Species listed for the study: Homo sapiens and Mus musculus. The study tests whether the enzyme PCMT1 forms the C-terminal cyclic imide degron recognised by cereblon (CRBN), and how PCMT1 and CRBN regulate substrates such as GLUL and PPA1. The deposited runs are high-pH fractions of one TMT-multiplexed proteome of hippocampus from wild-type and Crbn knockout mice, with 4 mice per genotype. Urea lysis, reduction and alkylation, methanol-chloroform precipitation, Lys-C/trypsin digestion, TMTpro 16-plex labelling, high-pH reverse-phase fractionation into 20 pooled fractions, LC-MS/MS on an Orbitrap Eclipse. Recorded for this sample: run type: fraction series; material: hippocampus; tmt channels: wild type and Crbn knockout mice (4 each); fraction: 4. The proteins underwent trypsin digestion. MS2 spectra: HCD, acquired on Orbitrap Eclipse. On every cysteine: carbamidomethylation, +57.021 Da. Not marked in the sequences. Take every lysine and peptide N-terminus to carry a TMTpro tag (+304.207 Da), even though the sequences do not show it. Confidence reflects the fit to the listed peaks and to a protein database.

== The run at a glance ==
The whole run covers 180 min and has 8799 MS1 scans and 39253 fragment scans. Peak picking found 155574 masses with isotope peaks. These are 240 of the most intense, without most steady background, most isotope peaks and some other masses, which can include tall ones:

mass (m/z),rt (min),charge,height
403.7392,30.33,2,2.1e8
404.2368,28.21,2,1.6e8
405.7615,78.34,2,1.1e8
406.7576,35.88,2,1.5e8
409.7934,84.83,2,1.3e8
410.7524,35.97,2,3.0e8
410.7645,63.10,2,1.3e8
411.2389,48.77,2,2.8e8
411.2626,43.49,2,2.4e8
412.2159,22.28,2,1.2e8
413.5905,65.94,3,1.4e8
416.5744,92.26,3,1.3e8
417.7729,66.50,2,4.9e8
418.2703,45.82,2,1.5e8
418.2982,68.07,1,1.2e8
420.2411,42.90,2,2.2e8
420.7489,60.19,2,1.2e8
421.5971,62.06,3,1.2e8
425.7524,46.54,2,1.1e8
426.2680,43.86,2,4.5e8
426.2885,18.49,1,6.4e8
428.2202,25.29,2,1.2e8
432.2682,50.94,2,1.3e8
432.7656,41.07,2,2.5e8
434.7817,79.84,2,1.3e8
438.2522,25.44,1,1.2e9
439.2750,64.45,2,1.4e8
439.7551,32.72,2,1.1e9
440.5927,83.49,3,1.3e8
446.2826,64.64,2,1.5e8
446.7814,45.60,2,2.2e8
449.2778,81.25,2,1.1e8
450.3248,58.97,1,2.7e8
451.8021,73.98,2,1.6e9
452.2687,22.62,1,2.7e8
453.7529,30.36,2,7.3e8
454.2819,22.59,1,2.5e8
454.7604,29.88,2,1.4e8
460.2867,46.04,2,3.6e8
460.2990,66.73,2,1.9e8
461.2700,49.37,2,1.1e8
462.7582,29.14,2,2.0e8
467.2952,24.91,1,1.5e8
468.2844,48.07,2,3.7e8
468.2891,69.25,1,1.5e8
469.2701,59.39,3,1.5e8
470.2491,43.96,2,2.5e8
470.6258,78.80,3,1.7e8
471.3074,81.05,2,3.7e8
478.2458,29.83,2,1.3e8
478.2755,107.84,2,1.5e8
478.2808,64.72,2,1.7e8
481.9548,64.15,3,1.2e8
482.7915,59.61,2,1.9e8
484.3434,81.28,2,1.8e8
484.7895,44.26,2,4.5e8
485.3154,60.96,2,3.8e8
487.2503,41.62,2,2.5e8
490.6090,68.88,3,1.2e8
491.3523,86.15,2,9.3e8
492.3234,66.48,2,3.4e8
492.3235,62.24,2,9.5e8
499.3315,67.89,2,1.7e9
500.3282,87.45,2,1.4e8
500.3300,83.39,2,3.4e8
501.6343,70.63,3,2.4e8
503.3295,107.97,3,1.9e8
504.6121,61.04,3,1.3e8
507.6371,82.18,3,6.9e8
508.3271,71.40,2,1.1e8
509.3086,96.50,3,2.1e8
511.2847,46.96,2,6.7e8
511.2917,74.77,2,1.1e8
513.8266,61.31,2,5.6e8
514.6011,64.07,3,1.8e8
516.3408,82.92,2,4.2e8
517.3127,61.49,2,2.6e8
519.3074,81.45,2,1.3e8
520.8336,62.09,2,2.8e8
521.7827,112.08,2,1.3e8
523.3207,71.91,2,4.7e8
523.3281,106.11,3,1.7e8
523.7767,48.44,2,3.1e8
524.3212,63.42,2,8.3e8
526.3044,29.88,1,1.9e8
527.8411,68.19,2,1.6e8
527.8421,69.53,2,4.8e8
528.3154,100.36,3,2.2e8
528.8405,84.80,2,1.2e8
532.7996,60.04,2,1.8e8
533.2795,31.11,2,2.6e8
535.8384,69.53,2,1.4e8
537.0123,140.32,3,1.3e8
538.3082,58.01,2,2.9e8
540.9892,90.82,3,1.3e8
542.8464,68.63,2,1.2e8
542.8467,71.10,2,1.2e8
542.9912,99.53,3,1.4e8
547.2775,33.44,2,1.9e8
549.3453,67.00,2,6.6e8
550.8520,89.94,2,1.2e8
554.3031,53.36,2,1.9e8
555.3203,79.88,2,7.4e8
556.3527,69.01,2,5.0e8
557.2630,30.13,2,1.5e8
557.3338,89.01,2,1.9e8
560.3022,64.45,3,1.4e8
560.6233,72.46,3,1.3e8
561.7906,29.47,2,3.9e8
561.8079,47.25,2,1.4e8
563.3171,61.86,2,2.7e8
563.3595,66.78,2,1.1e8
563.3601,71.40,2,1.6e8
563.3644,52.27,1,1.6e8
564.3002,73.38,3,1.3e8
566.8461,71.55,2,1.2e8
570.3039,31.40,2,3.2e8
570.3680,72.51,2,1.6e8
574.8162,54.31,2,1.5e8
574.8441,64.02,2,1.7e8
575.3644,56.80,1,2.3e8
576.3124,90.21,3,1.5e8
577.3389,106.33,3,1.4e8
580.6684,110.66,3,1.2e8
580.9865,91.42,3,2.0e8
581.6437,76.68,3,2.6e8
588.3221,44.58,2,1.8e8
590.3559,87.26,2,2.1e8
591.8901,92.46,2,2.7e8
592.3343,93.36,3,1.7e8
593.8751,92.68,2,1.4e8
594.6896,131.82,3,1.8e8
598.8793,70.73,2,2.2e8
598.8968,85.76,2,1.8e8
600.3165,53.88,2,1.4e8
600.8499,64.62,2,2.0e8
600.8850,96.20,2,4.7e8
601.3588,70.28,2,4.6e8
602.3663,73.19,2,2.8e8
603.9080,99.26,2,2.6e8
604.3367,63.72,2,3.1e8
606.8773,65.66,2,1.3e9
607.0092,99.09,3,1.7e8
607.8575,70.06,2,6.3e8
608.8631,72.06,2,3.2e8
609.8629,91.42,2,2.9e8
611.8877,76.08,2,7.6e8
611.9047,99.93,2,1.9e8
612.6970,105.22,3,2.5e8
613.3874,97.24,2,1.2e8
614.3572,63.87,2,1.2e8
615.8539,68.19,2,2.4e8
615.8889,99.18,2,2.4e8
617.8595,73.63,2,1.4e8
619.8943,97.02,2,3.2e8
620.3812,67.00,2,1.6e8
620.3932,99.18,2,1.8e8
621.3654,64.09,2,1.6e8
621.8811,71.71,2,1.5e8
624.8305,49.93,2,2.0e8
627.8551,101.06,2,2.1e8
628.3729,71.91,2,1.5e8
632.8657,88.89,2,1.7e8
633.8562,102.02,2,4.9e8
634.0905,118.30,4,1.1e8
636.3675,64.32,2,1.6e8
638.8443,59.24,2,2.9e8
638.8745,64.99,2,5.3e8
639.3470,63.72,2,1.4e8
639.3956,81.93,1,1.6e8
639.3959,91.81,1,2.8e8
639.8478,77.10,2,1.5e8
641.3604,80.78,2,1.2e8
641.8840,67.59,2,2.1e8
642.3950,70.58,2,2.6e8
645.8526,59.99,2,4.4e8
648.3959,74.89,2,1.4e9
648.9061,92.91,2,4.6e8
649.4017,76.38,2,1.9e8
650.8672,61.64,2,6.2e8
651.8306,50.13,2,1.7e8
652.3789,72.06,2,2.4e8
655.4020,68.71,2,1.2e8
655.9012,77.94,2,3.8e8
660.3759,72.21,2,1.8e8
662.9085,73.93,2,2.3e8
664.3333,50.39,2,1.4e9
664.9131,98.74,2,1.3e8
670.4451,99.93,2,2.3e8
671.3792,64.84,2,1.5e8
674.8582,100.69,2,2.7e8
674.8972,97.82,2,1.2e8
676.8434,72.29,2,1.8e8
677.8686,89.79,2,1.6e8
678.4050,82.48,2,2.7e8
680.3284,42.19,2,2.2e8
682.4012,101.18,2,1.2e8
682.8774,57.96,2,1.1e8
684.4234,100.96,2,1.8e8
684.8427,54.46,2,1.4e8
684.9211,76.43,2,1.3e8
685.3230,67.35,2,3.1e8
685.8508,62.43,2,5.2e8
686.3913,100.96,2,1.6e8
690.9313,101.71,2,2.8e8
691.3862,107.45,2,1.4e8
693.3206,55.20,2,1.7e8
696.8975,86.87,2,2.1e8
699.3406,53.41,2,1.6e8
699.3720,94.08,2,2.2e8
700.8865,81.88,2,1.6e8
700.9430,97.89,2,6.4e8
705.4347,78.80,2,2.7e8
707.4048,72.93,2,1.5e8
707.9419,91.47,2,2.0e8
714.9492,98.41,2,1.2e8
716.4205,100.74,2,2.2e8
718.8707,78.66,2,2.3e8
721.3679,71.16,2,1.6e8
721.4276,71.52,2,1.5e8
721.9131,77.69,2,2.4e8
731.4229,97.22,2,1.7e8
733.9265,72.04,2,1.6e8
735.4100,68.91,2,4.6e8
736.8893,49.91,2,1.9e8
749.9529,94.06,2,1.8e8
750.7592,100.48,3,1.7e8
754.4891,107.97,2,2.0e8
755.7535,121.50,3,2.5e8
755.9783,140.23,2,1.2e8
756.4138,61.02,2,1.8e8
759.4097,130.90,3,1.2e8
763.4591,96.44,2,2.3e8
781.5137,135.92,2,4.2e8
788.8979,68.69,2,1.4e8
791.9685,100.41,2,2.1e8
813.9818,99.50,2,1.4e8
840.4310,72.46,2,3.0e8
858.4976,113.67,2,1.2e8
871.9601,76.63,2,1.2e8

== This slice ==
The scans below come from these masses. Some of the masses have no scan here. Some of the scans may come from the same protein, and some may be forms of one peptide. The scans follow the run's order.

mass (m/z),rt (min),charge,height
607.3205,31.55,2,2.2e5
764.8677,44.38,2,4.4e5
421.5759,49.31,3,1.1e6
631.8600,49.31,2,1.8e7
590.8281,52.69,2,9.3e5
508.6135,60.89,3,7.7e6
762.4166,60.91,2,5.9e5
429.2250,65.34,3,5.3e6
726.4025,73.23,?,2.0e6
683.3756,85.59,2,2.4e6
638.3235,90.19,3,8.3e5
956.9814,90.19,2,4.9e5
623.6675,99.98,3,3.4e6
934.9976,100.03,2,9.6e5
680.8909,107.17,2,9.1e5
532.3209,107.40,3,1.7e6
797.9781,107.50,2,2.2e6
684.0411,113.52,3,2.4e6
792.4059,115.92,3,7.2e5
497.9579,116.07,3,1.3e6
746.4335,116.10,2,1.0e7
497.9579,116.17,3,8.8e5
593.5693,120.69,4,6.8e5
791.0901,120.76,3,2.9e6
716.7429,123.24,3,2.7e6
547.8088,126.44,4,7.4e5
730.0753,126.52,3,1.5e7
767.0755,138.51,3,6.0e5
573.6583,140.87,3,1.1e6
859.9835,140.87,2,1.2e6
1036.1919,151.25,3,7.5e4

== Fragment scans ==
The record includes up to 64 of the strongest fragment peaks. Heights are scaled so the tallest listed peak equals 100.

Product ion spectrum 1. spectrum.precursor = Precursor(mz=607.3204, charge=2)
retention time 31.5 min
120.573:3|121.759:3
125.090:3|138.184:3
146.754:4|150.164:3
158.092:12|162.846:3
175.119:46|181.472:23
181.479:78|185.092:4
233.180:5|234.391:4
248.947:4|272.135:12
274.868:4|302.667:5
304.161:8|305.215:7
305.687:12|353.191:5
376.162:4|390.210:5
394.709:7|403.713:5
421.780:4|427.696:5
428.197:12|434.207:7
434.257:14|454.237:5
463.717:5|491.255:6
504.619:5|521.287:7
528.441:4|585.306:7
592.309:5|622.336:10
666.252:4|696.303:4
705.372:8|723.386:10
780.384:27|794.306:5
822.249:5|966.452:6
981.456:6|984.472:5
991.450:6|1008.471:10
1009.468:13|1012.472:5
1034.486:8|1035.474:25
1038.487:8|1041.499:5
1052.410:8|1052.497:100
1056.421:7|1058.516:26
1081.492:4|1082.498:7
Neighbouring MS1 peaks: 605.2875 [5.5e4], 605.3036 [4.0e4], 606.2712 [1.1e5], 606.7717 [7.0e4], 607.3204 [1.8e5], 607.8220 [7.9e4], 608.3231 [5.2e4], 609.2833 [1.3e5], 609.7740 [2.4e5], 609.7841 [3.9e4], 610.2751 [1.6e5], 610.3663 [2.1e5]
Fragment ions:
m/z 175.12: y1
m/z 780.38: y7
m/z 434.26: b1
m/z 158.09: y1-NH3
m/z 272.14: y2-NH3
m/z 622.34: b3
m/z 723.39: b4
m/z 705.37: b4-H2O
m/z 521.29: b2
m/z 305.22: whole tag
m/z 491.26: y4
m/z 390.21: y3
m/z 592.31: y5
Top candidate: ESTTTTNR (almost certain)
Protein: MSL complex subunit 3 (Msl3, Q9WVG9)

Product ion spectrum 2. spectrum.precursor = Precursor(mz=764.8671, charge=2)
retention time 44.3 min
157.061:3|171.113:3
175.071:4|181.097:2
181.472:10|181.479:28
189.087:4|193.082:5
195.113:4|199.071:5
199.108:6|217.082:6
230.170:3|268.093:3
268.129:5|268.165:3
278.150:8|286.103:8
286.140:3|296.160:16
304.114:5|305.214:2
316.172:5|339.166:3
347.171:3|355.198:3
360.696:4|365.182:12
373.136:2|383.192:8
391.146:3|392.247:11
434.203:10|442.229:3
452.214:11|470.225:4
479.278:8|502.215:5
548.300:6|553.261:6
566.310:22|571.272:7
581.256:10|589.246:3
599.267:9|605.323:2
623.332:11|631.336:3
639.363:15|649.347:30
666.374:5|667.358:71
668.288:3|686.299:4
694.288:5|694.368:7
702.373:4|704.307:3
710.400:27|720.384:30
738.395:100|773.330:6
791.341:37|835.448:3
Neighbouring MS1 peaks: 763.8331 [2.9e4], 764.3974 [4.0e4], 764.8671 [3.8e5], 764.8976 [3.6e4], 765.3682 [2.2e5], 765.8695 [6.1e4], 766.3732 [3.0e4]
Fragment ions:
m/z 738.40: b5
m/z 667.36: b4
m/z 791.34: y8
m/z 649.35: b4-H2O
m/z 720.38: b5-H2O
m/z 710.40: a5
m/z 566.31: b3
m/z 296.16: internal-PPT
m/z 639.36: a4
m/z 392.25: b1
m/z 599.27: internal-PPTSSE
m/z 383.19: internal-PPTS
m/z 278.15: internal-PPT-H2O
m/z 479.28: b2
m/z 773.33: y8-H2O
m/z 548.30: b3-H2O
m/z 217.08: internal-SE
m/z 199.11: internal-PT
m/z 193.08: y2
m/z 199.07: internal-SE-H2O
m/z 268.13: internal-PTS-H2O
m/z 694.29: y7
m/z 502.22: internal-PTSSE
m/z 304.11: y3-H2O
m/z 195.11: internal-PP
m/z 189.09: internal-ST
m/z 175.07: y2-H2O
m/z 470.23: internal-PPTSS
m/z 171.11: internal-PT-CO
m/z 589.25: internal-PTSSES
m/z 835.45: b6
m/z 391.15: y4-H2O
m/z 286.14: internal-PTS
m/z 305.21: whole tag
m/z 181.10: internal-PT-H2O
Top candidate: SSSTAPPTSSESS (almost certain)
Protein: Small conductance calcium-activated potassium channel protein 2 (Kcnn2, P58390)

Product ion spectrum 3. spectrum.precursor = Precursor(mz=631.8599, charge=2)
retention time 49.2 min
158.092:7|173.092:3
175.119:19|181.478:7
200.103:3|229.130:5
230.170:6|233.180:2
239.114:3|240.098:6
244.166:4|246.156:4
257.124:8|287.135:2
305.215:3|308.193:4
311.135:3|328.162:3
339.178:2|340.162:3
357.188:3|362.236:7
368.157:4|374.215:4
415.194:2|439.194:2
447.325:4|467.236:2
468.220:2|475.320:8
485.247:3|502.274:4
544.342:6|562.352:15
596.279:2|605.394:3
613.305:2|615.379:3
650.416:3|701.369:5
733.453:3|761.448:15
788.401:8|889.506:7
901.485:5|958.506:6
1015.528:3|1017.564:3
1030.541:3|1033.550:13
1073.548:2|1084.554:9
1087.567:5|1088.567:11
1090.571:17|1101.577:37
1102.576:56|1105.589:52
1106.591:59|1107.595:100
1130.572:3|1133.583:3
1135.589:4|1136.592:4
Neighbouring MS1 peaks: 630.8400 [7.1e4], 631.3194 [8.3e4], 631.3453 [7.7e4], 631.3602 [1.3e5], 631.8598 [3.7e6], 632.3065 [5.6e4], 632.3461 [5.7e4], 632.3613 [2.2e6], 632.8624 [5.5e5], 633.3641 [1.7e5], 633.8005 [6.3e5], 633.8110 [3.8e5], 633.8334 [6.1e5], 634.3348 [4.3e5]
Fragment ions:
m/z 175.12: y1
m/z 761.45: b5
m/z 562.35: b3
m/z 788.40: y7
m/z 475.32: b2
m/z 158.09: y1-NH3
m/z 889.51: b6
m/z 362.24: b1
m/z 544.34: b3-H2O
m/z 701.37: y6
m/z 901.49: y8
m/z 229.13: y2-NH3
m/z 502.27: y4
m/z 374.22: y3
m/z 246.16: y2
m/z 447.33: a2
m/z 357.19: y3-NH3
m/z 615.38: b4-H2O
m/z 485.25: y4-NH3
m/z 328.16: internal-AQQ
m/z 1017.56: b7
m/z 733.45: a5
m/z 305.22: whole tag
m/z 415.19: internal-SAQQ
m/z 287.14: internal-SAQ
m/z 613.31: y5-NH3
Top candidate: GLSAQQQAR (almost certain)
Protein: Chromogranin-A (Chga, P26339)

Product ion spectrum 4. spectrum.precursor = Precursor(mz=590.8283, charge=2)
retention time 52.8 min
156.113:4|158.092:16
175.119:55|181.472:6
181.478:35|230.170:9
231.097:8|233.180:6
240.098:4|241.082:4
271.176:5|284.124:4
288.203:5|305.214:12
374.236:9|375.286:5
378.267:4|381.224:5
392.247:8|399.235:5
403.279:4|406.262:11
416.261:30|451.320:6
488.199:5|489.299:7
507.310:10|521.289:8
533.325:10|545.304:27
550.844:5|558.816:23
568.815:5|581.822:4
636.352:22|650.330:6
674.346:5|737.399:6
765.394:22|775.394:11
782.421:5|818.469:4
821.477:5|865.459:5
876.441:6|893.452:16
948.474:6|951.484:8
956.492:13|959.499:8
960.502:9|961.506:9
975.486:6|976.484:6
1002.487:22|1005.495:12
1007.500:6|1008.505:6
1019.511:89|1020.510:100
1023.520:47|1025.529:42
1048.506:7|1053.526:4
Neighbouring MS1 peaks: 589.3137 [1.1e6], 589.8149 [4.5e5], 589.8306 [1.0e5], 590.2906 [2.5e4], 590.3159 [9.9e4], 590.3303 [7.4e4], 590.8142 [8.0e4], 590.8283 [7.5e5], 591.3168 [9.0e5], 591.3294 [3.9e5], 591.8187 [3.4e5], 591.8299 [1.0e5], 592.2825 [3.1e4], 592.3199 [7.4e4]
Fragment ions:
m/z 175.12: y1
m/z 416.26: y3
m/z 545.30: y4
m/z 636.35: b3
m/z 765.39: b4
m/z 158.09: y1-NH3
m/z 893.45: b5
m/z 305.21: whole tag
m/z 775.39: y6
m/z 406.26: b1
m/z 507.31: b2
m/z 489.30: b2-H2O
m/z 737.40: a4
m/z 271.18: y2-NH3
m/z 865.46: a5
m/z 399.24: y3-NH3
m/z 488.20: internal-TEEQ
m/z 674.35: y5
m/z 288.20: y2
m/z 581.82: prec-H2O^2+
m/z 378.27: a1
Top candidate: TTEEQLR (almost certain)
Protein: Nucleoprotein TPR (Tpr, F6ZDS4)

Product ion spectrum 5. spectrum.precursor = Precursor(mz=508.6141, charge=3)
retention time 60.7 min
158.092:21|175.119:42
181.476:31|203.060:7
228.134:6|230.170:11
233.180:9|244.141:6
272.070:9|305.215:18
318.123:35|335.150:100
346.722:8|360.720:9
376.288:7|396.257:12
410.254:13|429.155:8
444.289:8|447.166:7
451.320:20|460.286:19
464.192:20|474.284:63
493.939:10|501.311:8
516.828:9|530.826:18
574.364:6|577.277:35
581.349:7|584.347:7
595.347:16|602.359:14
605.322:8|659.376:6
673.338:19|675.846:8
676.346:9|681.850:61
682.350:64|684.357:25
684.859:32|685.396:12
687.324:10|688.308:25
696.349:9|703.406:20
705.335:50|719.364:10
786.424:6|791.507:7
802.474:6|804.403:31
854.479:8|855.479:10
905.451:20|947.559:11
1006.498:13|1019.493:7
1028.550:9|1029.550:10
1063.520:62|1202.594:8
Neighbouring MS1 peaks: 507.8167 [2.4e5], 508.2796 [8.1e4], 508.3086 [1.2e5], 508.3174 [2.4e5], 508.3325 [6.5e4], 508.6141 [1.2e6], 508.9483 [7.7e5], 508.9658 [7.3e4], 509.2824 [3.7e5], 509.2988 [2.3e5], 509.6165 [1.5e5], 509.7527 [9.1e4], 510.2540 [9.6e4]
Fragment ions:
m/z 335.15: y2
m/z 474.28: b6^2+
m/z 1063.52: y9
m/z 705.34: y5
m/z 175.12: y1
m/z 577.28: y4
m/z 318.12: y2-NH3
m/z 804.40: y6
m/z 688.31: y5-NH3
m/z 158.09: y1-NH3
m/z 464.19: y3
m/z 905.45: y7
m/z 703.41: b4-NH3
m/z 530.83: b7^2+
m/z 305.22: whole tag
m/z 595.35: b8^2+
m/z 602.36: b3-NH3
m/z 410.25: b5^2+
m/z 1006.50: y8
m/z 947.56: b6
m/z 687.32: y5-H2O
m/z 360.72: b4^2+
m/z 501.31: b2-NH3
m/z 447.17: y3-NH3
m/z 228.13: internal-VQ
m/z 802.47: b5-NH3
Top candidate: RGTTVQLECR (almost certain)
Protein: Neurofascin (Nfasc, Q810U3)

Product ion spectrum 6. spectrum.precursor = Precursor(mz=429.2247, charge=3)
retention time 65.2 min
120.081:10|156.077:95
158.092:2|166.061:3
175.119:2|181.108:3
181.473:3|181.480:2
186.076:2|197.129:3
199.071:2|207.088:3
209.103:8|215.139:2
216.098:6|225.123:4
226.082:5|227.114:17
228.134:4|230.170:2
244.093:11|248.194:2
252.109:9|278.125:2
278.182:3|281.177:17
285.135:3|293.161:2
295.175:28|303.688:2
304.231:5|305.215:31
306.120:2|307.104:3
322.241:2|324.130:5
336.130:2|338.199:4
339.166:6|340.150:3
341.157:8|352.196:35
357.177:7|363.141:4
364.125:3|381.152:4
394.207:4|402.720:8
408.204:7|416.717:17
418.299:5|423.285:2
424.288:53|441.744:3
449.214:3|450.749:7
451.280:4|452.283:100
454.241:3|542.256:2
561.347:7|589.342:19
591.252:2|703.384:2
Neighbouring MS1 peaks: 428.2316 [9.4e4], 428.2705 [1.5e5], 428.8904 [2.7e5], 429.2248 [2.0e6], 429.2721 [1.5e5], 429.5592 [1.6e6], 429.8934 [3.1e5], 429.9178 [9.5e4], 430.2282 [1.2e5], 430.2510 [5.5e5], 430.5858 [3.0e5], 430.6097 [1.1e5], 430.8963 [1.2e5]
Fragment ions:
m/z 452.28: b1
m/z 156.08: y1
m/z 424.29: a1
m/z 352.20: b3^2+
m/z 305.22: whole tag
m/z 295.18: b2^2+
m/z 589.34: b2
m/z 227.11: y2
m/z 416.72: b4^2+
m/z 244.09: internal-NE
m/z 120.08: immonium F
m/z 252.11: internal-HN
m/z 209.10: y2-H2O
m/z 341.16: y3
m/z 561.35: a2
m/z 408.20: b4-NH3^2+
m/z 357.18: internal-NEL
m/z 216.10: internal-NE-CO
m/z 339.17: internal-NEL-H2O
m/z 324.13: y3-NH3
m/z 226.08: internal-NE-H2O
m/z 381.15: internal-HNE
m/z 228.13: internal-LN
m/z 363.14: internal-HNE-H2O
m/z 454.24: y4
m/z 703.38: b3
Top candidate: FHNELNAH (almost certain)
Protein: Nucleoprotein TPR (Tpr, F6ZDS4)

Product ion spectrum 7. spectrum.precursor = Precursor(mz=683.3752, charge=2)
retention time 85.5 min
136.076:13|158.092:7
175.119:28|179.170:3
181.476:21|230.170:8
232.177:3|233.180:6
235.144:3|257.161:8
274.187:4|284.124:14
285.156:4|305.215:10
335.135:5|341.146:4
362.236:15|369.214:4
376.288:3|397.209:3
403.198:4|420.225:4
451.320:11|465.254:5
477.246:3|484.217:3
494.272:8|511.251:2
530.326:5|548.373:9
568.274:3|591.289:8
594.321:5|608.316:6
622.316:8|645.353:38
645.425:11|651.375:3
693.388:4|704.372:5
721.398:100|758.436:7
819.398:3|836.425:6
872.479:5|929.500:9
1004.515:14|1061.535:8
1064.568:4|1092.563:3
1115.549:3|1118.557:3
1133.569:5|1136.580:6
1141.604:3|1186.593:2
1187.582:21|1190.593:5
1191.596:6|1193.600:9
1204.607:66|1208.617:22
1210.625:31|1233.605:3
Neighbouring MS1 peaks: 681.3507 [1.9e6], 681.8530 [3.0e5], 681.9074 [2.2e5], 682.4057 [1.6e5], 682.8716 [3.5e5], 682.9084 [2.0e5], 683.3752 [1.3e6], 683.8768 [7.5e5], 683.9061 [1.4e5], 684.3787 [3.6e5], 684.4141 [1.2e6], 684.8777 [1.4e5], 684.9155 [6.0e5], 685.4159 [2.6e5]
Fragment ions:
m/z 721.40: y6
m/z 645.35: b4
m/z 175.12: y1
m/z 362.24: b1
m/z 284.12: internal-PAD
m/z 1004.52: y9
m/z 136.08: immonium Y
m/z 305.22: whole tag
m/z 929.50: b7
m/z 257.16: y2-NH3
m/z 591.29: y5-NH3
m/z 494.27: y4
m/z 758.44: b5
m/z 158.09: y1-NH3
m/z 608.32: y5
m/z 836.43: y7
m/z 704.37: y6-NH3
m/z 335.14: internal-NGY
m/z 530.33: b3
m/z 872.48: b6
m/z 420.23: y3-NH3
m/z 274.19: y2
m/z 285.16: internal-ING
m/z 1064.57: a8
m/z 1092.56: b8
m/z 477.25: y4-NH3
m/z 397.21: internal-PADI
m/z 819.40: y7-NH3
m/z 568.27: internal-PADING
m/z 511.25: internal-PADIN
Top candidate: GPADINGYVR (almost certain)
Protein: Inactive phospholipase C-like protein 1 (Plcl1, Q3USB7)

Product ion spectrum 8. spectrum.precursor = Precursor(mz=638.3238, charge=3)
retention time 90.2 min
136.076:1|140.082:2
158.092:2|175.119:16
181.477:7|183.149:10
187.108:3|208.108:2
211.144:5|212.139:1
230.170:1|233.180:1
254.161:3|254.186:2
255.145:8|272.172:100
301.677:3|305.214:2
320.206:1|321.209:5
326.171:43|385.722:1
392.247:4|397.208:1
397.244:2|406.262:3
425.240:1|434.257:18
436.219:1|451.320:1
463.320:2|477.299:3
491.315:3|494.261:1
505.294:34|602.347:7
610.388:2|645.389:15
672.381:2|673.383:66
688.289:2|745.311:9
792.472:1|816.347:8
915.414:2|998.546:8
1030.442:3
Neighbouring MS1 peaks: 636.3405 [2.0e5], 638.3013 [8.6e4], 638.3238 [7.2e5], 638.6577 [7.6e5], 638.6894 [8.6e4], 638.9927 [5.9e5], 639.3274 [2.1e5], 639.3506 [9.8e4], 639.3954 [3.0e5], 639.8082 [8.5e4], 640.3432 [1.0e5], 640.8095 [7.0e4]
Fragment ions:
m/z 272.17: y2
m/z 673.38: b4
m/z 326.17: internal-PLD
m/z 505.29: b2
m/z 434.26: b1
m/z 175.12: y1
m/z 645.39: a4
m/z 183.15: internal-PL-CO
m/z 745.31: y7
m/z 998.55: b7
m/z 255.15: y2-NH3
m/z 816.35: y8
m/z 602.35: b3
m/z 211.14: internal-PL
m/z 406.26: a1
m/z 477.30: a2
m/z 254.16: y2-H2O
m/z 1030.44: y10
m/z 305.21: whole tag
m/z 158.09: y1-NH3
m/z 915.41: y9
m/z 688.29: y6
m/z 494.26: internal-PAPLD
m/z 397.21: internal-APLD
m/z 425.24: internal-PLDV
Top candidate: EAPAPLDVAGGEDDPR (almost certain)
Protein: Inactive phospholipase C-like protein 1 (Plcl1, Q3USB7)

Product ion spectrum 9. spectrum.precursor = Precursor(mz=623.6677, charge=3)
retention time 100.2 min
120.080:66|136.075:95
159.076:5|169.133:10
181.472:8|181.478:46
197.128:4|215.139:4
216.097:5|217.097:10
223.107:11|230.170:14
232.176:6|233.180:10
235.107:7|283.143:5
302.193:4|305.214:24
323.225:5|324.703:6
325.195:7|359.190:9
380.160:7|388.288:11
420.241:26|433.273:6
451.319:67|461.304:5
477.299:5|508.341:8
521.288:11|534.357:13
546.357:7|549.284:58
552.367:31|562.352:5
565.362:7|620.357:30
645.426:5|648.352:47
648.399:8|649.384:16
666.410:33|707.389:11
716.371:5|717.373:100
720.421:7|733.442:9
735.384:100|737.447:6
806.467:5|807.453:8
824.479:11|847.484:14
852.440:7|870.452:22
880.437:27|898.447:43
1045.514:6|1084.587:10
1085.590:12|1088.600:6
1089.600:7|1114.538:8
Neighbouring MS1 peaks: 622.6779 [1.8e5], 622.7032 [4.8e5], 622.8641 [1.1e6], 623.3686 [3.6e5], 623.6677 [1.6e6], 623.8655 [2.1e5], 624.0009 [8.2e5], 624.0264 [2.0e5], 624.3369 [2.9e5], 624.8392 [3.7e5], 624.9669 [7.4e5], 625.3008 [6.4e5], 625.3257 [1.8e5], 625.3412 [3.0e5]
Fragment ions:
m/z 717.37: b4-H2O
m/z 735.38: b4
m/z 136.08: immonium Y
m/z 451.32: y1
m/z 120.08: immonium F
m/z 549.28: b2
m/z 648.35: b3
m/z 898.45: b5
m/z 666.41: y3
m/z 552.37: y2
m/z 620.36: a3
m/z 880.44: b5-H2O
m/z 420.24: b1
m/z 305.21: whole tag
m/z 870.45: a5
m/z 649.38: y3-NH3
m/z 534.36: y2-H2O
m/z 824.48: y5
m/z 521.29: a2
m/z 707.39: a4
m/z 217.10: internal-FS-H2O
m/z 648.40: y3-H2O
m/z 1114.54: b7-H2O
m/z 807.45: y5-NH3
m/z 235.11: internal-FS
m/z 720.42: y4-NH3
m/z 325.20: y3-NH3^2+
m/z 737.45: y4
m/z 324.70: y3-H2O^2+
m/z 1045.51: b6
m/z 159.08: internal-SA
m/z 806.47: y5-H2O
m/z 716.37: y10-H2O^2+
m/z 216.10: internal-NT
Top candidate: DEVSYFSANTK (almost certain)
Protein: Inactive phospholipase C-like protein 1 (Plcl1, Q3USB7)

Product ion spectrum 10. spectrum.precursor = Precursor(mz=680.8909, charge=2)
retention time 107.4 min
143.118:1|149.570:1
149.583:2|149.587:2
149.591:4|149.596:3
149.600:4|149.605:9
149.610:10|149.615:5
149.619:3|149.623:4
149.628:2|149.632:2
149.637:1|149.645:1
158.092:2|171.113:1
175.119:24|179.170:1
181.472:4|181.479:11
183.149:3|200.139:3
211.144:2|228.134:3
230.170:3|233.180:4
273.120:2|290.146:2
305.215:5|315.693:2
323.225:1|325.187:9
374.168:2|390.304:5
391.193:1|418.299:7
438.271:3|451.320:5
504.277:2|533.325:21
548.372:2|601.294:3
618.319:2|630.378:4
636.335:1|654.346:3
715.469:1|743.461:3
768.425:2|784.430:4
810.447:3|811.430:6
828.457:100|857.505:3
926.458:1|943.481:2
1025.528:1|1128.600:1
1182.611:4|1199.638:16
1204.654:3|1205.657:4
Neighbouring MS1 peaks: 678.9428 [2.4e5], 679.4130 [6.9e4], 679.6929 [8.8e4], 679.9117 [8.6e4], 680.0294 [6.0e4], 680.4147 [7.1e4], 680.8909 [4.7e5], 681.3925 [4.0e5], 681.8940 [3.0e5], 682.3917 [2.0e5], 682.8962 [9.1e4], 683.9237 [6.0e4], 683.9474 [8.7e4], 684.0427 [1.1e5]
Fragment ions:
m/z 828.46: y7
m/z 175.12: y1
m/z 533.33: b2
m/z 325.19: internal-PIN
m/z 418.30: b1
m/z 811.43: y7-NH3
m/z 305.22: whole tag
m/z 390.30: a1
m/z 630.38: b3
m/z 200.14: internal-IN-CO
m/z 438.27: internal-PINL
m/z 743.46: b4
m/z 810.45: y7-H2O
m/z 857.51: b5
m/z 654.35: internal-PINLTD
m/z 183.15: internal-PI-CO
m/z 228.13: internal-IN
m/z 601.29: y5-NH3
m/z 943.48: y8
m/z 273.12: y2-NH3
m/z 290.15: y2
m/z 618.32: y5
m/z 374.17: y3-NH3
m/z 158.09: y1-NH3
m/z 211.14: internal-PI
m/z 504.28: y4
m/z 391.19: y3
m/z 926.46: y8-NH3
m/z 715.47: a4
Top candidate: LDPINLTDR (almost certain)
Protein: RNA 3'-terminal phosphate cyclase (RtcA, Q9D7H3)

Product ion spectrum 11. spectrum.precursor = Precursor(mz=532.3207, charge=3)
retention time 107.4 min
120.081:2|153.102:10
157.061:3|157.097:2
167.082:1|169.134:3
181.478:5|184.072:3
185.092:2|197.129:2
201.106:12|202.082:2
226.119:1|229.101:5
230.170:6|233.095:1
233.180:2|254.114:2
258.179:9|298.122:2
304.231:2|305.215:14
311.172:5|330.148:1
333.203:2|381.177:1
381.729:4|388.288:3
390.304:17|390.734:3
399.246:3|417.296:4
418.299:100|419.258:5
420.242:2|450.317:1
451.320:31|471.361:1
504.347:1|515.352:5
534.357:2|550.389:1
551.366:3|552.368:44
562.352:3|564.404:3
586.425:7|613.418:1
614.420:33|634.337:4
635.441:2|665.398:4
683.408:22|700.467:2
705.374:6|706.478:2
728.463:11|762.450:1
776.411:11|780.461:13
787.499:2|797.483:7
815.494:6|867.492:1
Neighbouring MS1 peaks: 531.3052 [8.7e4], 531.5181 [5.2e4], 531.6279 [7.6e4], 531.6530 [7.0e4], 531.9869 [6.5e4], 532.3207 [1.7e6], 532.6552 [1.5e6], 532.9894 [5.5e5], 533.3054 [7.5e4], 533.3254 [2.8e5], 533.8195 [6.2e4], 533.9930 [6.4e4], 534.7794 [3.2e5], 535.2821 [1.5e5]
Fragment ions:
m/z 418.30: b1
m/z 552.37: y2
m/z 614.42: b3
m/z 451.32: y1
m/z 683.41: y3
m/z 390.30: a1
m/z 305.22: whole tag
m/z 780.46: y4
m/z 201.11: internal-PM-CO
m/z 728.46: b4
m/z 586.43: a3
m/z 797.48: b5-H2O
m/z 815.49: b5
m/z 515.35: b2
m/z 311.17: internal-PVN
m/z 229.10: internal-PM
m/z 665.40: y3-H2O
m/z 381.73: y4-H2O^2+
m/z 184.07: internal-NS-H2O
m/z 390.73: y4^2+
m/z 169.13: internal-PV-CO
m/z 157.10: internal-SP-CO
m/z 197.13: internal-PV
m/z 202.08: internal-NS
m/z 534.36: y2-H2O
m/z 787.50: a5
m/z 185.09: internal-SP
m/z 333.20: y3-H2O^2+
m/z 700.47: a4
m/z 762.45: y4-H2O
m/z 233.10: internal-MT
m/z 167.08: internal-SP-H2O
m/z 867.49: y5
m/z 330.15: internal-PMT
Top candidate: LPVNSPMTK (almost certain)
Protein: Chromogranin-A (Chga, P26339)

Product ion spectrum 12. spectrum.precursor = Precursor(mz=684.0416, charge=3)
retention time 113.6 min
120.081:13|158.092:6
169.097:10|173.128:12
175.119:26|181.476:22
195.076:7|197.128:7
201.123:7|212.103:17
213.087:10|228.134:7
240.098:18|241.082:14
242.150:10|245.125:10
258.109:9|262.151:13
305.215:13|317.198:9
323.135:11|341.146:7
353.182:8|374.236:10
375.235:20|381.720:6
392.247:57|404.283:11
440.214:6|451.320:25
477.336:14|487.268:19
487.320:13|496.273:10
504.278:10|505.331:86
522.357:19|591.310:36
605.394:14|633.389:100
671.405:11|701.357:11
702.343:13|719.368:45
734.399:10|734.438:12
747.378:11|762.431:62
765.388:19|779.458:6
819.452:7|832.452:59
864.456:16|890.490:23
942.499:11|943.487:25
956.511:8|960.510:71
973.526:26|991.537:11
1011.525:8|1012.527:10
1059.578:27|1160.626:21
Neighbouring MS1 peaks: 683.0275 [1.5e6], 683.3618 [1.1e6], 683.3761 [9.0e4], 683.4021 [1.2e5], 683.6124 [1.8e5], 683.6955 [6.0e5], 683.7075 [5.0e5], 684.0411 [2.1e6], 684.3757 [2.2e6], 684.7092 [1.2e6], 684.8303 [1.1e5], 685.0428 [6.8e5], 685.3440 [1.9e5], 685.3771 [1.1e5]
Fragment ions:
m/z 633.39: b3
m/z 505.33: b2
m/z 960.51: y8
m/z 762.43: b4
m/z 832.45: y7
m/z 392.25: b1
m/z 719.37: y6
m/z 591.31: y5
m/z 1059.58: y9
m/z 973.53: b6-H2O
m/z 175.12: y1
m/z 943.49: y8-NH3
m/z 890.49: b5
m/z 1160.63: y10
m/z 375.24: y3
m/z 240.10: internal-QE-H2O
m/z 477.34: a2
m/z 605.39: a3
m/z 702.34: y6-NH3
m/z 305.22: whole tag
m/z 487.32: b2-H2O
m/z 262.15: y2
m/z 734.44: a4
m/z 173.13: internal-TV-CO
m/z 942.50: y8-H2O
m/z 991.54: b6
m/z 701.36: y6-H2O
m/z 245.13: y2-NH3
m/z 242.15: internal-LQ
m/z 504.28: y4
m/z 258.11: internal-QE
m/z 201.12: internal-TV
m/z 228.13: internal-VQ
m/z 158.09: y1-NH3
Top candidate: SLQEQTVQLQSELSR (almost certain)
Protein: Nucleoprotein TPR (Tpr, F6ZDS4)

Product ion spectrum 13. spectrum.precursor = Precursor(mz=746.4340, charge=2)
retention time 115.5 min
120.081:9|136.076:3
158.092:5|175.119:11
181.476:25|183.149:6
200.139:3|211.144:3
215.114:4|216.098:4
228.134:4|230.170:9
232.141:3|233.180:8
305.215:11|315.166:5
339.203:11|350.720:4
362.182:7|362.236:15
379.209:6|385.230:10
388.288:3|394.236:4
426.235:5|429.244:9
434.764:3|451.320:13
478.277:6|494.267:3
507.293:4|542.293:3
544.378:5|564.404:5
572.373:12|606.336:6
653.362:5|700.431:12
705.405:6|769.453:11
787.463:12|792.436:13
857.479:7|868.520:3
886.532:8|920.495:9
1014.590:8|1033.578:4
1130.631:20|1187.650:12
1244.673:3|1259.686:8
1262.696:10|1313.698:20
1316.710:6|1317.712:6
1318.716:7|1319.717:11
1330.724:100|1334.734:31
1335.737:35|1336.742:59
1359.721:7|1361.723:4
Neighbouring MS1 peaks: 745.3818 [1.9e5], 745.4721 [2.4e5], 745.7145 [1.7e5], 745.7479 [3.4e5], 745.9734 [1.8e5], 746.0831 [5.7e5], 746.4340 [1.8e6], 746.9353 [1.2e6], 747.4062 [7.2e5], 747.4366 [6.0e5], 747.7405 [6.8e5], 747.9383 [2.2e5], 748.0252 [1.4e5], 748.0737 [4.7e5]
Fragment ions:
m/z 1130.63: y10
m/z 362.24: b1
m/z 792.44: y7
m/z 572.37: b3
m/z 700.43: b4
m/z 787.46: b5
m/z 339.20: internal-PLQ
m/z 175.12: y1
m/z 769.45: b5-H2O
m/z 305.22: whole tag
m/z 920.50: y8
m/z 120.08: immonium F
m/z 1014.59: b7
m/z 886.53: b6
m/z 362.18: y3-NH3
m/z 705.41: y6
m/z 606.34: y5
m/z 478.28: y4
m/z 379.21: y3
m/z 426.24: internal-PLQS
m/z 315.17: internal-QSV
m/z 544.38: a3
m/z 158.09: y1-NH3
m/z 653.36: internal-PLQSVQ
m/z 215.11: y2-NH3
m/z 1033.58: y9
m/z 868.52: b6-H2O
m/z 232.14: y2
Top candidate: GPLQSVQVFGR (almost certain)
Protein: Small ribosomal subunit protein uS9 (Rps16, P14131)

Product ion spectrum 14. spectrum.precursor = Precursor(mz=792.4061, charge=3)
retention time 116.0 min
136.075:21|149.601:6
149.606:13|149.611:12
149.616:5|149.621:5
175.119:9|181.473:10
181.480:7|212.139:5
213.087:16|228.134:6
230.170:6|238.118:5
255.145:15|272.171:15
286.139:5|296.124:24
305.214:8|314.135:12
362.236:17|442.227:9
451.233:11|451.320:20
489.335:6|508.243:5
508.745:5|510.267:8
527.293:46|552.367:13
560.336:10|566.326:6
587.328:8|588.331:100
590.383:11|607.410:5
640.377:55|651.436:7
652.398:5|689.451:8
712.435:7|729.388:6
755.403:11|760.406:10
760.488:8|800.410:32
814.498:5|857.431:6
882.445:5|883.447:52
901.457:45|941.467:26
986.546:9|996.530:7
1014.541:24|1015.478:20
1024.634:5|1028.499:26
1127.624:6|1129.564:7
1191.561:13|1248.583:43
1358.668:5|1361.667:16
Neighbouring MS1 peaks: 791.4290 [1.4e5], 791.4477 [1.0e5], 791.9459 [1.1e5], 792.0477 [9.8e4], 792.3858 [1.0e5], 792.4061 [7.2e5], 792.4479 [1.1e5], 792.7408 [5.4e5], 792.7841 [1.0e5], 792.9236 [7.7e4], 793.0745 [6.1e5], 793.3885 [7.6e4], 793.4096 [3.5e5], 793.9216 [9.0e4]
Fragment ions:
m/z 588.33: b3
m/z 640.38: y6
m/z 883.45: b6-H2O
m/z 527.29: y5
m/z 901.46: b6
m/z 1248.58: y12
m/z 800.41: b5
m/z 1028.50: y10
m/z 941.47: y9
m/z 296.12: internal-PDT-H2O
m/z 1014.54: b7
m/z 136.08: immonium Y
m/z 362.24: b1
m/z 1361.67: y13
m/z 213.09: internal-PD
m/z 272.17: y2
m/z 255.15: y2-NH3
m/z 1191.56: y11
m/z 314.14: internal-PDT
m/z 755.40: y7
m/z 560.34: a3
m/z 175.12: y1
m/z 986.55: a7
m/z 510.27: y5-NH3
m/z 305.21: whole tag
m/z 996.53: b7-H2O
m/z 1127.62: b8
Top candidate: GPEPDTIIGYSGEDLPSAPR (almost certain)
Protein: Neurofascin (Nfasc, Q810U3)

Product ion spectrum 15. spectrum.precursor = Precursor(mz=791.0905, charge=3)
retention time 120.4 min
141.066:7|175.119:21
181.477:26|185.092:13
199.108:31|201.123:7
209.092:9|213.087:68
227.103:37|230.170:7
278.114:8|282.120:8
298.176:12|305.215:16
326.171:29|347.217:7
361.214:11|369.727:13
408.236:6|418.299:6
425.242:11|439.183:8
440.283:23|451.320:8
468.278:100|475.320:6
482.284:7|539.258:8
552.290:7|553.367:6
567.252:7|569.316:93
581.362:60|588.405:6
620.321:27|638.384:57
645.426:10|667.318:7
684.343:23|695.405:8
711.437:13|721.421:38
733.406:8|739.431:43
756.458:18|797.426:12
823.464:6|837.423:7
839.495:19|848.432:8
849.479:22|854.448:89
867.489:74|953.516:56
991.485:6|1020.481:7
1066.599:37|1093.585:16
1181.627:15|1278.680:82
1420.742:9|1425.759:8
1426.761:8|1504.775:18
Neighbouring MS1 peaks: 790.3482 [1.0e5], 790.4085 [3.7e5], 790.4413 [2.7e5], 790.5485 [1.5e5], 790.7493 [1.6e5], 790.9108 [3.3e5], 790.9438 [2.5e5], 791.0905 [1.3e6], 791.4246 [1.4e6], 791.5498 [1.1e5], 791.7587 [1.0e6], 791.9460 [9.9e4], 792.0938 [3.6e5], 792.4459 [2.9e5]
Fragment ions:
m/z 468.28: b1
m/z 569.32: y5
m/z 854.45: y8
m/z 1278.68: y12
m/z 867.49: b5
m/z 213.09: internal-PD
m/z 581.36: b2
m/z 638.38: b3
m/z 953.52: y9
m/z 739.43: b4
m/z 721.42: b4-H2O
m/z 227.10: internal-PE
m/z 1066.60: y10
m/z 199.11: internal-PE-CO
m/z 326.17: internal-PDI
m/z 440.28: a1
m/z 684.34: y6
m/z 849.48: b5-H2O
m/z 175.12: y1
m/z 839.50: a5
m/z 1504.78: y14
m/z 305.22: whole tag
m/z 1093.59: b7
m/z 1181.63: y11
m/z 711.44: a4
m/z 185.09: internal-PD-CO
m/z 797.43: y7
m/z 425.24: internal-PDIV
m/z 209.09: internal-PE-H2O
m/z 282.12: internal-SGH
m/z 439.18: internal-PEPD
m/z 552.29: y5-NH3
m/z 837.42: y8-NH3
m/z 667.32: y6-NH3
m/z 482.28: y4
m/z 553.37: a2
m/z 408.24: y3-NH3
Top candidate: YLGTQPEPDIVGLDSGHIR (almost certain)
Protein: Thiosulfate sulfurtransferase (Tst, P52196)

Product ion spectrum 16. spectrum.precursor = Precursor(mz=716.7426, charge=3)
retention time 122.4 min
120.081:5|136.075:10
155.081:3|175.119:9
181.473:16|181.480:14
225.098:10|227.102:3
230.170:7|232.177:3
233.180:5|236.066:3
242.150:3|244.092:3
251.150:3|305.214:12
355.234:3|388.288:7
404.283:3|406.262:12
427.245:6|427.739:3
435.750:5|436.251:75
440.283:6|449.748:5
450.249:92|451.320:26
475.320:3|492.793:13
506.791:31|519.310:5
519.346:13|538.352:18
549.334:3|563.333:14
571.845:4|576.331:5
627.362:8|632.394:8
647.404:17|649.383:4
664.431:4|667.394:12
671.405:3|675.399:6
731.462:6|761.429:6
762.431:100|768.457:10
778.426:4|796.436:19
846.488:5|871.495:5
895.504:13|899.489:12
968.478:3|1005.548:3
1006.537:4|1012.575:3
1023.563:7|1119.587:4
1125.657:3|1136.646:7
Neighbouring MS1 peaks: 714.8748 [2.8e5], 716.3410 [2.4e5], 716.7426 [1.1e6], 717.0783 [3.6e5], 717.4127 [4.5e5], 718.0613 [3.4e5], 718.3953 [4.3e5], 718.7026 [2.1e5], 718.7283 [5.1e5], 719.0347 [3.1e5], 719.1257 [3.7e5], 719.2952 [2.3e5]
Fragment ions:
m/z 762.43: b4
m/z 450.25: b5^2+
m/z 506.79: b6^2+
m/z 451.32: y1
m/z 796.44: y4
m/z 538.35: y2
m/z 647.40: b3
m/z 563.33: b7^2+
m/z 519.35: b2
m/z 895.50: y5
m/z 899.49: b5
m/z 406.26: b1
m/z 667.39: y3
m/z 305.21: whole tag
m/z 627.36: b8^2+
m/z 1136.65: y7
m/z 1023.56: y6
m/z 871.50: a5
m/z 1006.54: y6-NH3
m/z 649.38: y3-H2O
m/z 778.43: y4-H2O
m/z 1012.58: b6
m/z 1125.66: b7
m/z 242.15: internal-IQ
m/z 244.09: internal-QD
m/z 1005.55: y6-H2O
m/z 251.15: internal-HL
m/z 355.23: internal-LLQ
Top candidate: TIQDHLLQVEESK (almost certain)
Protein: Nucleoprotein TPR (Tpr, F6ZDS4)
Apparently also in the isolation window: VDLVDESGYVPGYK (3+), giving b2 519.31, b3 632.39, y3 671.41, b4 731.46, y4 768.46, b5 846.49, b8 1119.59

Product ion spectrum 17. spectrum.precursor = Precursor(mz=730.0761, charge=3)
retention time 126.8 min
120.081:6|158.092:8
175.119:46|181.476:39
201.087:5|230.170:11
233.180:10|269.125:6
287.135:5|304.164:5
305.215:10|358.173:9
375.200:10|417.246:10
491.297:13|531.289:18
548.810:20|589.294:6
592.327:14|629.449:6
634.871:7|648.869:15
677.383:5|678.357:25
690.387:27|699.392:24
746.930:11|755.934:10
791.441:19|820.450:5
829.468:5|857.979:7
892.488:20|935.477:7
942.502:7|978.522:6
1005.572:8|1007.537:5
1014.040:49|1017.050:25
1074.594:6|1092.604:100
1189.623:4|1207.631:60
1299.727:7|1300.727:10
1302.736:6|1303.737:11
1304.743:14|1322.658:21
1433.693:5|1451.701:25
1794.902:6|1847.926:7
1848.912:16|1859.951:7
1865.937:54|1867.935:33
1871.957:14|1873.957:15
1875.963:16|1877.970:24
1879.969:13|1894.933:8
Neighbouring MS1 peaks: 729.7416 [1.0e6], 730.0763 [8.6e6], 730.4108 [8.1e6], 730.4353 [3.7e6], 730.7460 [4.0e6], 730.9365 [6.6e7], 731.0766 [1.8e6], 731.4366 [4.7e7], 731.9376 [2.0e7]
Fragment ions:
m/z 1092.60: y10
m/z 1207.63: y11
m/z 175.12: y1
m/z 690.39: b7-H2O^2+
m/z 678.36: y6
m/z 1451.70: y13
m/z 699.39: b7^2+
m/z 1322.66: y12
m/z 548.81: b4^2+
m/z 892.49: y8
m/z 791.44: y7
m/z 531.29: y5
m/z 648.87: b6^2+
m/z 592.33: b5^2+
m/z 491.30: b3^2+
m/z 746.93: b8-H2O^2+
m/z 375.20: y3
m/z 305.22: whole tag
m/z 755.93: b8^2+
m/z 358.17: y3-NH3
m/z 1005.57: y9
m/z 158.09: y1-NH3
m/z 857.98: b10^2+
m/z 120.08: immonium F
m/z 1074.59: y10-H2O
m/z 304.16: y2
m/z 1433.69: y13-H2O
m/z 829.47: b9^2+
m/z 201.09: internal-AE
m/z 287.14: y2-NH3
m/z 1189.62: y11-H2O
Top candidate: KEDDSLTIFGVAER (almost certain)
Protein: Neurofascin (Nfasc, Q810U3)

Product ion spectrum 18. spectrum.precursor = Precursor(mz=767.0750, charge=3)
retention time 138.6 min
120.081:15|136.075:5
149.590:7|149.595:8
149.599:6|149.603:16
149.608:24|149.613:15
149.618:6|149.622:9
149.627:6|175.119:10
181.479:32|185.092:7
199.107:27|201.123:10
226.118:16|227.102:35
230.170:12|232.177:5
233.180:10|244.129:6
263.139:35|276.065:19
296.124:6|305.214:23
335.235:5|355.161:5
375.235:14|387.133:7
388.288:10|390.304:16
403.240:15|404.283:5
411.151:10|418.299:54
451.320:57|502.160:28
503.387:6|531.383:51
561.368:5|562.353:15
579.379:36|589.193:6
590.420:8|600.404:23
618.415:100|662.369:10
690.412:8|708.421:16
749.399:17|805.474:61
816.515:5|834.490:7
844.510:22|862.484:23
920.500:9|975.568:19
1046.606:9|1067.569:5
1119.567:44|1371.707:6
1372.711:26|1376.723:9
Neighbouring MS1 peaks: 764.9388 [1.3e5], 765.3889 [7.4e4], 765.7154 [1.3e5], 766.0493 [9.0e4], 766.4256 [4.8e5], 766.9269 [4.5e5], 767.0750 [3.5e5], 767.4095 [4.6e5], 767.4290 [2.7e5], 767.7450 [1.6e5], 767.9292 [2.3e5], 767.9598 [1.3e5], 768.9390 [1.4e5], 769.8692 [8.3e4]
Fragment ions:
m/z 618.42: b3
m/z 805.47: y4
m/z 451.32: y1
m/z 418.30: b1
m/z 531.38: b2
m/z 1119.57: b7
m/z 579.38: y2
m/z 227.10: internal-PE
m/z 502.16: internal-PECD
m/z 199.11: internal-PE-CO
m/z 305.21: whole tag
m/z 600.40: b3-H2O
m/z 844.51: b5
m/z 276.07: internal-CD
m/z 708.42: y3
m/z 390.30: a1
m/z 120.08: immonium F
m/z 403.24: y4^2+
m/z 562.35: y2-NH3
m/z 201.12: internal-LS
m/z 920.50: y5
m/z 690.41: y3-H2O
m/z 590.42: a3
m/z 185.09: internal-SP
m/z 387.13: internal-PEC
m/z 503.39: a2
m/z 355.16: internal-PEQ
m/z 816.52: a5
m/z 561.37: y2-H2O
m/z 1067.57: y6
Top candidate: LLSPECDIFDPEQK (almost certain)
Protein: Inactive phospholipase C-like protein 1 (Plcl1, Q3USB7)

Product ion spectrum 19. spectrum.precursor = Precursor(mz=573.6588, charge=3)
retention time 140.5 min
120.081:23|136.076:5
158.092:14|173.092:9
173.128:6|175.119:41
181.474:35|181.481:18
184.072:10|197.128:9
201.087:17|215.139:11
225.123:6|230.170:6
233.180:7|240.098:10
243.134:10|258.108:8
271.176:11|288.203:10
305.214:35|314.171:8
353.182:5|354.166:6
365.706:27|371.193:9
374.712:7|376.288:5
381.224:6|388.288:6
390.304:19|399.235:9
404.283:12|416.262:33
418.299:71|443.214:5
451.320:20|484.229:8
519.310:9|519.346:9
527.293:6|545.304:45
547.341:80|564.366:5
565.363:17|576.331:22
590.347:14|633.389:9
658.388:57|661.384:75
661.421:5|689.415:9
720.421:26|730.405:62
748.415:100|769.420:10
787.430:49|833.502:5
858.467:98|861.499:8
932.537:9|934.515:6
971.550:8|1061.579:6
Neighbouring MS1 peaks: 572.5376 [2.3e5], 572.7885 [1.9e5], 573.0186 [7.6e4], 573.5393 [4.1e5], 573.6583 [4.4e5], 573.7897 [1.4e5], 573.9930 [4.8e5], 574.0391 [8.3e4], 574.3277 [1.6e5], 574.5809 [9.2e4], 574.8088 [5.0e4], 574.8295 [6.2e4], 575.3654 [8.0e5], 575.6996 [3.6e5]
Fragment ions:
m/z 748.42: b4
m/z 858.47: y7
m/z 547.34: b2
m/z 661.38: b3
m/z 418.30: b1
m/z 730.41: b4-H2O
m/z 658.39: y5
m/z 787.43: y6
m/z 545.30: y4
m/z 175.12: y1
m/z 305.21: whole tag
m/z 416.26: y3
m/z 720.42: a4
m/z 390.30: a1
m/z 201.09: internal-AE
m/z 158.09: y1-NH3
m/z 215.14: internal-EL-CO
m/z 271.18: y2-NH3
m/z 243.13: internal-EL
m/z 288.20: y2
m/z 769.42: y6-H2O
m/z 240.10: internal-EQ-H2O
m/z 399.24: y3-NH3
m/z 371.19: internal-LEQ
m/z 932.54: b6
m/z 633.39: a3
m/z 173.09: internal-AE-CO
m/z 519.35: a2
m/z 314.17: internal-LAE
m/z 971.55: y8
m/z 861.50: b5
m/z 258.11: internal-EQ
m/z 1061.58: b7
m/z 527.29: y4-H2O
m/z 225.12: internal-EL-H2O
m/z 833.50: a5
m/z 443.21: internal-AELE
m/z 353.18: internal-LEQ-H2O
Top candidate: LENSLAELEQLR (almost certain)
Protein: Nucleoprotein TPR (Tpr, F6ZDS4)

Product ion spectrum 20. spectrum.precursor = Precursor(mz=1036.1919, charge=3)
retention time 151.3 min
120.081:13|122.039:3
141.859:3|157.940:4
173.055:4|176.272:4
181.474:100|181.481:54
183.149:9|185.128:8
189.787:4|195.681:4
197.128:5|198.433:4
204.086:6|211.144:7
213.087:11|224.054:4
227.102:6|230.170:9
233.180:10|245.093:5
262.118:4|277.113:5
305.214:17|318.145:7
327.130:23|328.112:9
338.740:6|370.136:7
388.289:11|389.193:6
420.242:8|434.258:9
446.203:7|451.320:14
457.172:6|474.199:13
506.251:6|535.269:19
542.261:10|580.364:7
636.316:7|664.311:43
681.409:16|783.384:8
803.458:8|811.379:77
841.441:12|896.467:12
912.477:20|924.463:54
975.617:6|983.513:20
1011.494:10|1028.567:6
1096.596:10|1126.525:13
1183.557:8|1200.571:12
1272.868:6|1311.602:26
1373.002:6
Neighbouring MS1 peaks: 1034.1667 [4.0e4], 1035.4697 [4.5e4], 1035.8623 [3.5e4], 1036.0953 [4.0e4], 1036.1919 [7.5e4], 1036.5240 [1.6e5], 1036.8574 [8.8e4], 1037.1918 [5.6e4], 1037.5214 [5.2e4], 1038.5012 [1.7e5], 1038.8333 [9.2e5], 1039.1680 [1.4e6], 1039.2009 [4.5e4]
Fragment ions:
m/z 811.38: b4
m/z 924.46: b5
m/z 664.31: b3
m/z 1311.60: b9
m/z 327.13: internal-PDN
m/z 912.48: y5
m/z 983.51: y6
m/z 535.27: b2
m/z 305.21: whole tag
m/z 681.41: y3
m/z 451.32: y1
m/z 1126.53: b7
m/z 474.20: internal-PDNF
m/z 120.08: immonium F
m/z 841.44: y4
m/z 896.47: a5
m/z 213.09: internal-PD
m/z 1011.49: b6
m/z 1096.60: y7
m/z 183.15: internal-LP-CO
m/z 185.13: internal-IA
m/z 420.24: b1
m/z 783.38: a4
m/z 580.36: y2
m/z 636.32: a3
m/z 211.14: internal-LP
m/z 262.12: internal-NF
m/z 173.06: internal-N[Deamidated]G
Top candidate: DDEFLSN[Deamidated]GQLLPDNFIAACTEK (almost certain)
Protein: S-formylglutathione hydrolase (Esd, Q9R0P3)

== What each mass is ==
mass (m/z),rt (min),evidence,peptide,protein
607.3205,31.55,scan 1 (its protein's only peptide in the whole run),ESTTTTNR,Msl3 (rests on one peptide)
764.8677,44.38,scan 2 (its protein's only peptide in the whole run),SSSTAPPTSSESS,Kcnn2 (rests on one peptide)
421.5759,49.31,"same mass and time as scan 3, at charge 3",GLSAQQQAR,Chga
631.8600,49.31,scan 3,GLSAQQQAR,Chga
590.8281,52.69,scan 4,TTEEQLR,Tpr
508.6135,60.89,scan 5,RGTTVQLECR,Nfasc
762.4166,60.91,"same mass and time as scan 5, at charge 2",RGTTVQLECR,Nfasc
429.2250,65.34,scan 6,FHNELNAH,Tpr
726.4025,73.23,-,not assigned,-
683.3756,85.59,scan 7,GPADINGYVR,Plcl1
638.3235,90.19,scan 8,EAPAPLDVAGGEDDPR,Plcl1
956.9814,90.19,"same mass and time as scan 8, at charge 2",EAPAPLDVAGGEDDPR,Plcl1
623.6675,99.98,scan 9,DEVSYFSANTK,Plcl1
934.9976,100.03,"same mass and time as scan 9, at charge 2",DEVSYFSANTK,Plcl1
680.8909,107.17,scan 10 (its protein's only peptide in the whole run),LDPINLTDR,RtcA (rests on one peptide)
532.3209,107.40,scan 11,LPVNSPMTK,Chga
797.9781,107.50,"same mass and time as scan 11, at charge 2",LPVNSPMTK,Chga
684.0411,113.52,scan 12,SLQEQTVQLQSELSR,Tpr
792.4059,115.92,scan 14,GPEPDTIIGYSGEDLPSAPR,Nfasc
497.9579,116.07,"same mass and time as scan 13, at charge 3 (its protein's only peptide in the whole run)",GPLQSVQVFGR,Rps16 (rests on one peptide)
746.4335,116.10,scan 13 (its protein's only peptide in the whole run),GPLQSVQVFGR,Rps16 (rests on one peptide)
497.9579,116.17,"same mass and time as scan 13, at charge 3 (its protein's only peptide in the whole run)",GPLQSVQVFGR,Rps16 (rests on one peptide)
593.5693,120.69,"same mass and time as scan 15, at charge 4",YLGTQPEPDIVGLDSGHIR,Tst
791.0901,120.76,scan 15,YLGTQPEPDIVGLDSGHIR,Tst
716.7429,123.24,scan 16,TIQDHLLQVEESK,Tpr
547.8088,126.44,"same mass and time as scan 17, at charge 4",KEDDSLTIFGVAER,Nfasc
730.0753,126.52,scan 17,KEDDSLTIFGVAER,Nfasc
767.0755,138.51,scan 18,LLSPECDIFDPEQK,Plcl1
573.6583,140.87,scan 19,LENSLAELEQLR,Tpr
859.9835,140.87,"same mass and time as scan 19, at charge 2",LENSLAELEQLR,Tpr
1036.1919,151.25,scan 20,DDEFLSN[Deamidated]GQLLPDNFIAACTEK,Esd

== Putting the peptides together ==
- Scans 3 and 11: 2 peptides of Chromogranin-A (Chga, P26339). These scans cover residues 19-27 and 223-231 of its 463 residues.
- Scans 4, 6, 12, 16 and 19: 5 peptides of Nucleoprotein TPR (Tpr, F6ZDS4). These scans cover residues 349-356, 397-409, 657-668, 1587-1601 and 1610-1616 of its 2431 residues.
- Scans 5, 14 and 17: 3 peptides of Neurofascin (Nfasc, Q810U3). These scans cover residues 535-544, 572-585 and 810-829 of its 1240 residues.
- Scans 7, 8, 9 and 18: 4 peptides of Inactive phospholipase C-like protein 1 (Plcl1, Q3USB7). These scans cover residues 9-24, 382-395, 425-434 and 703-713 of its 1096 residues.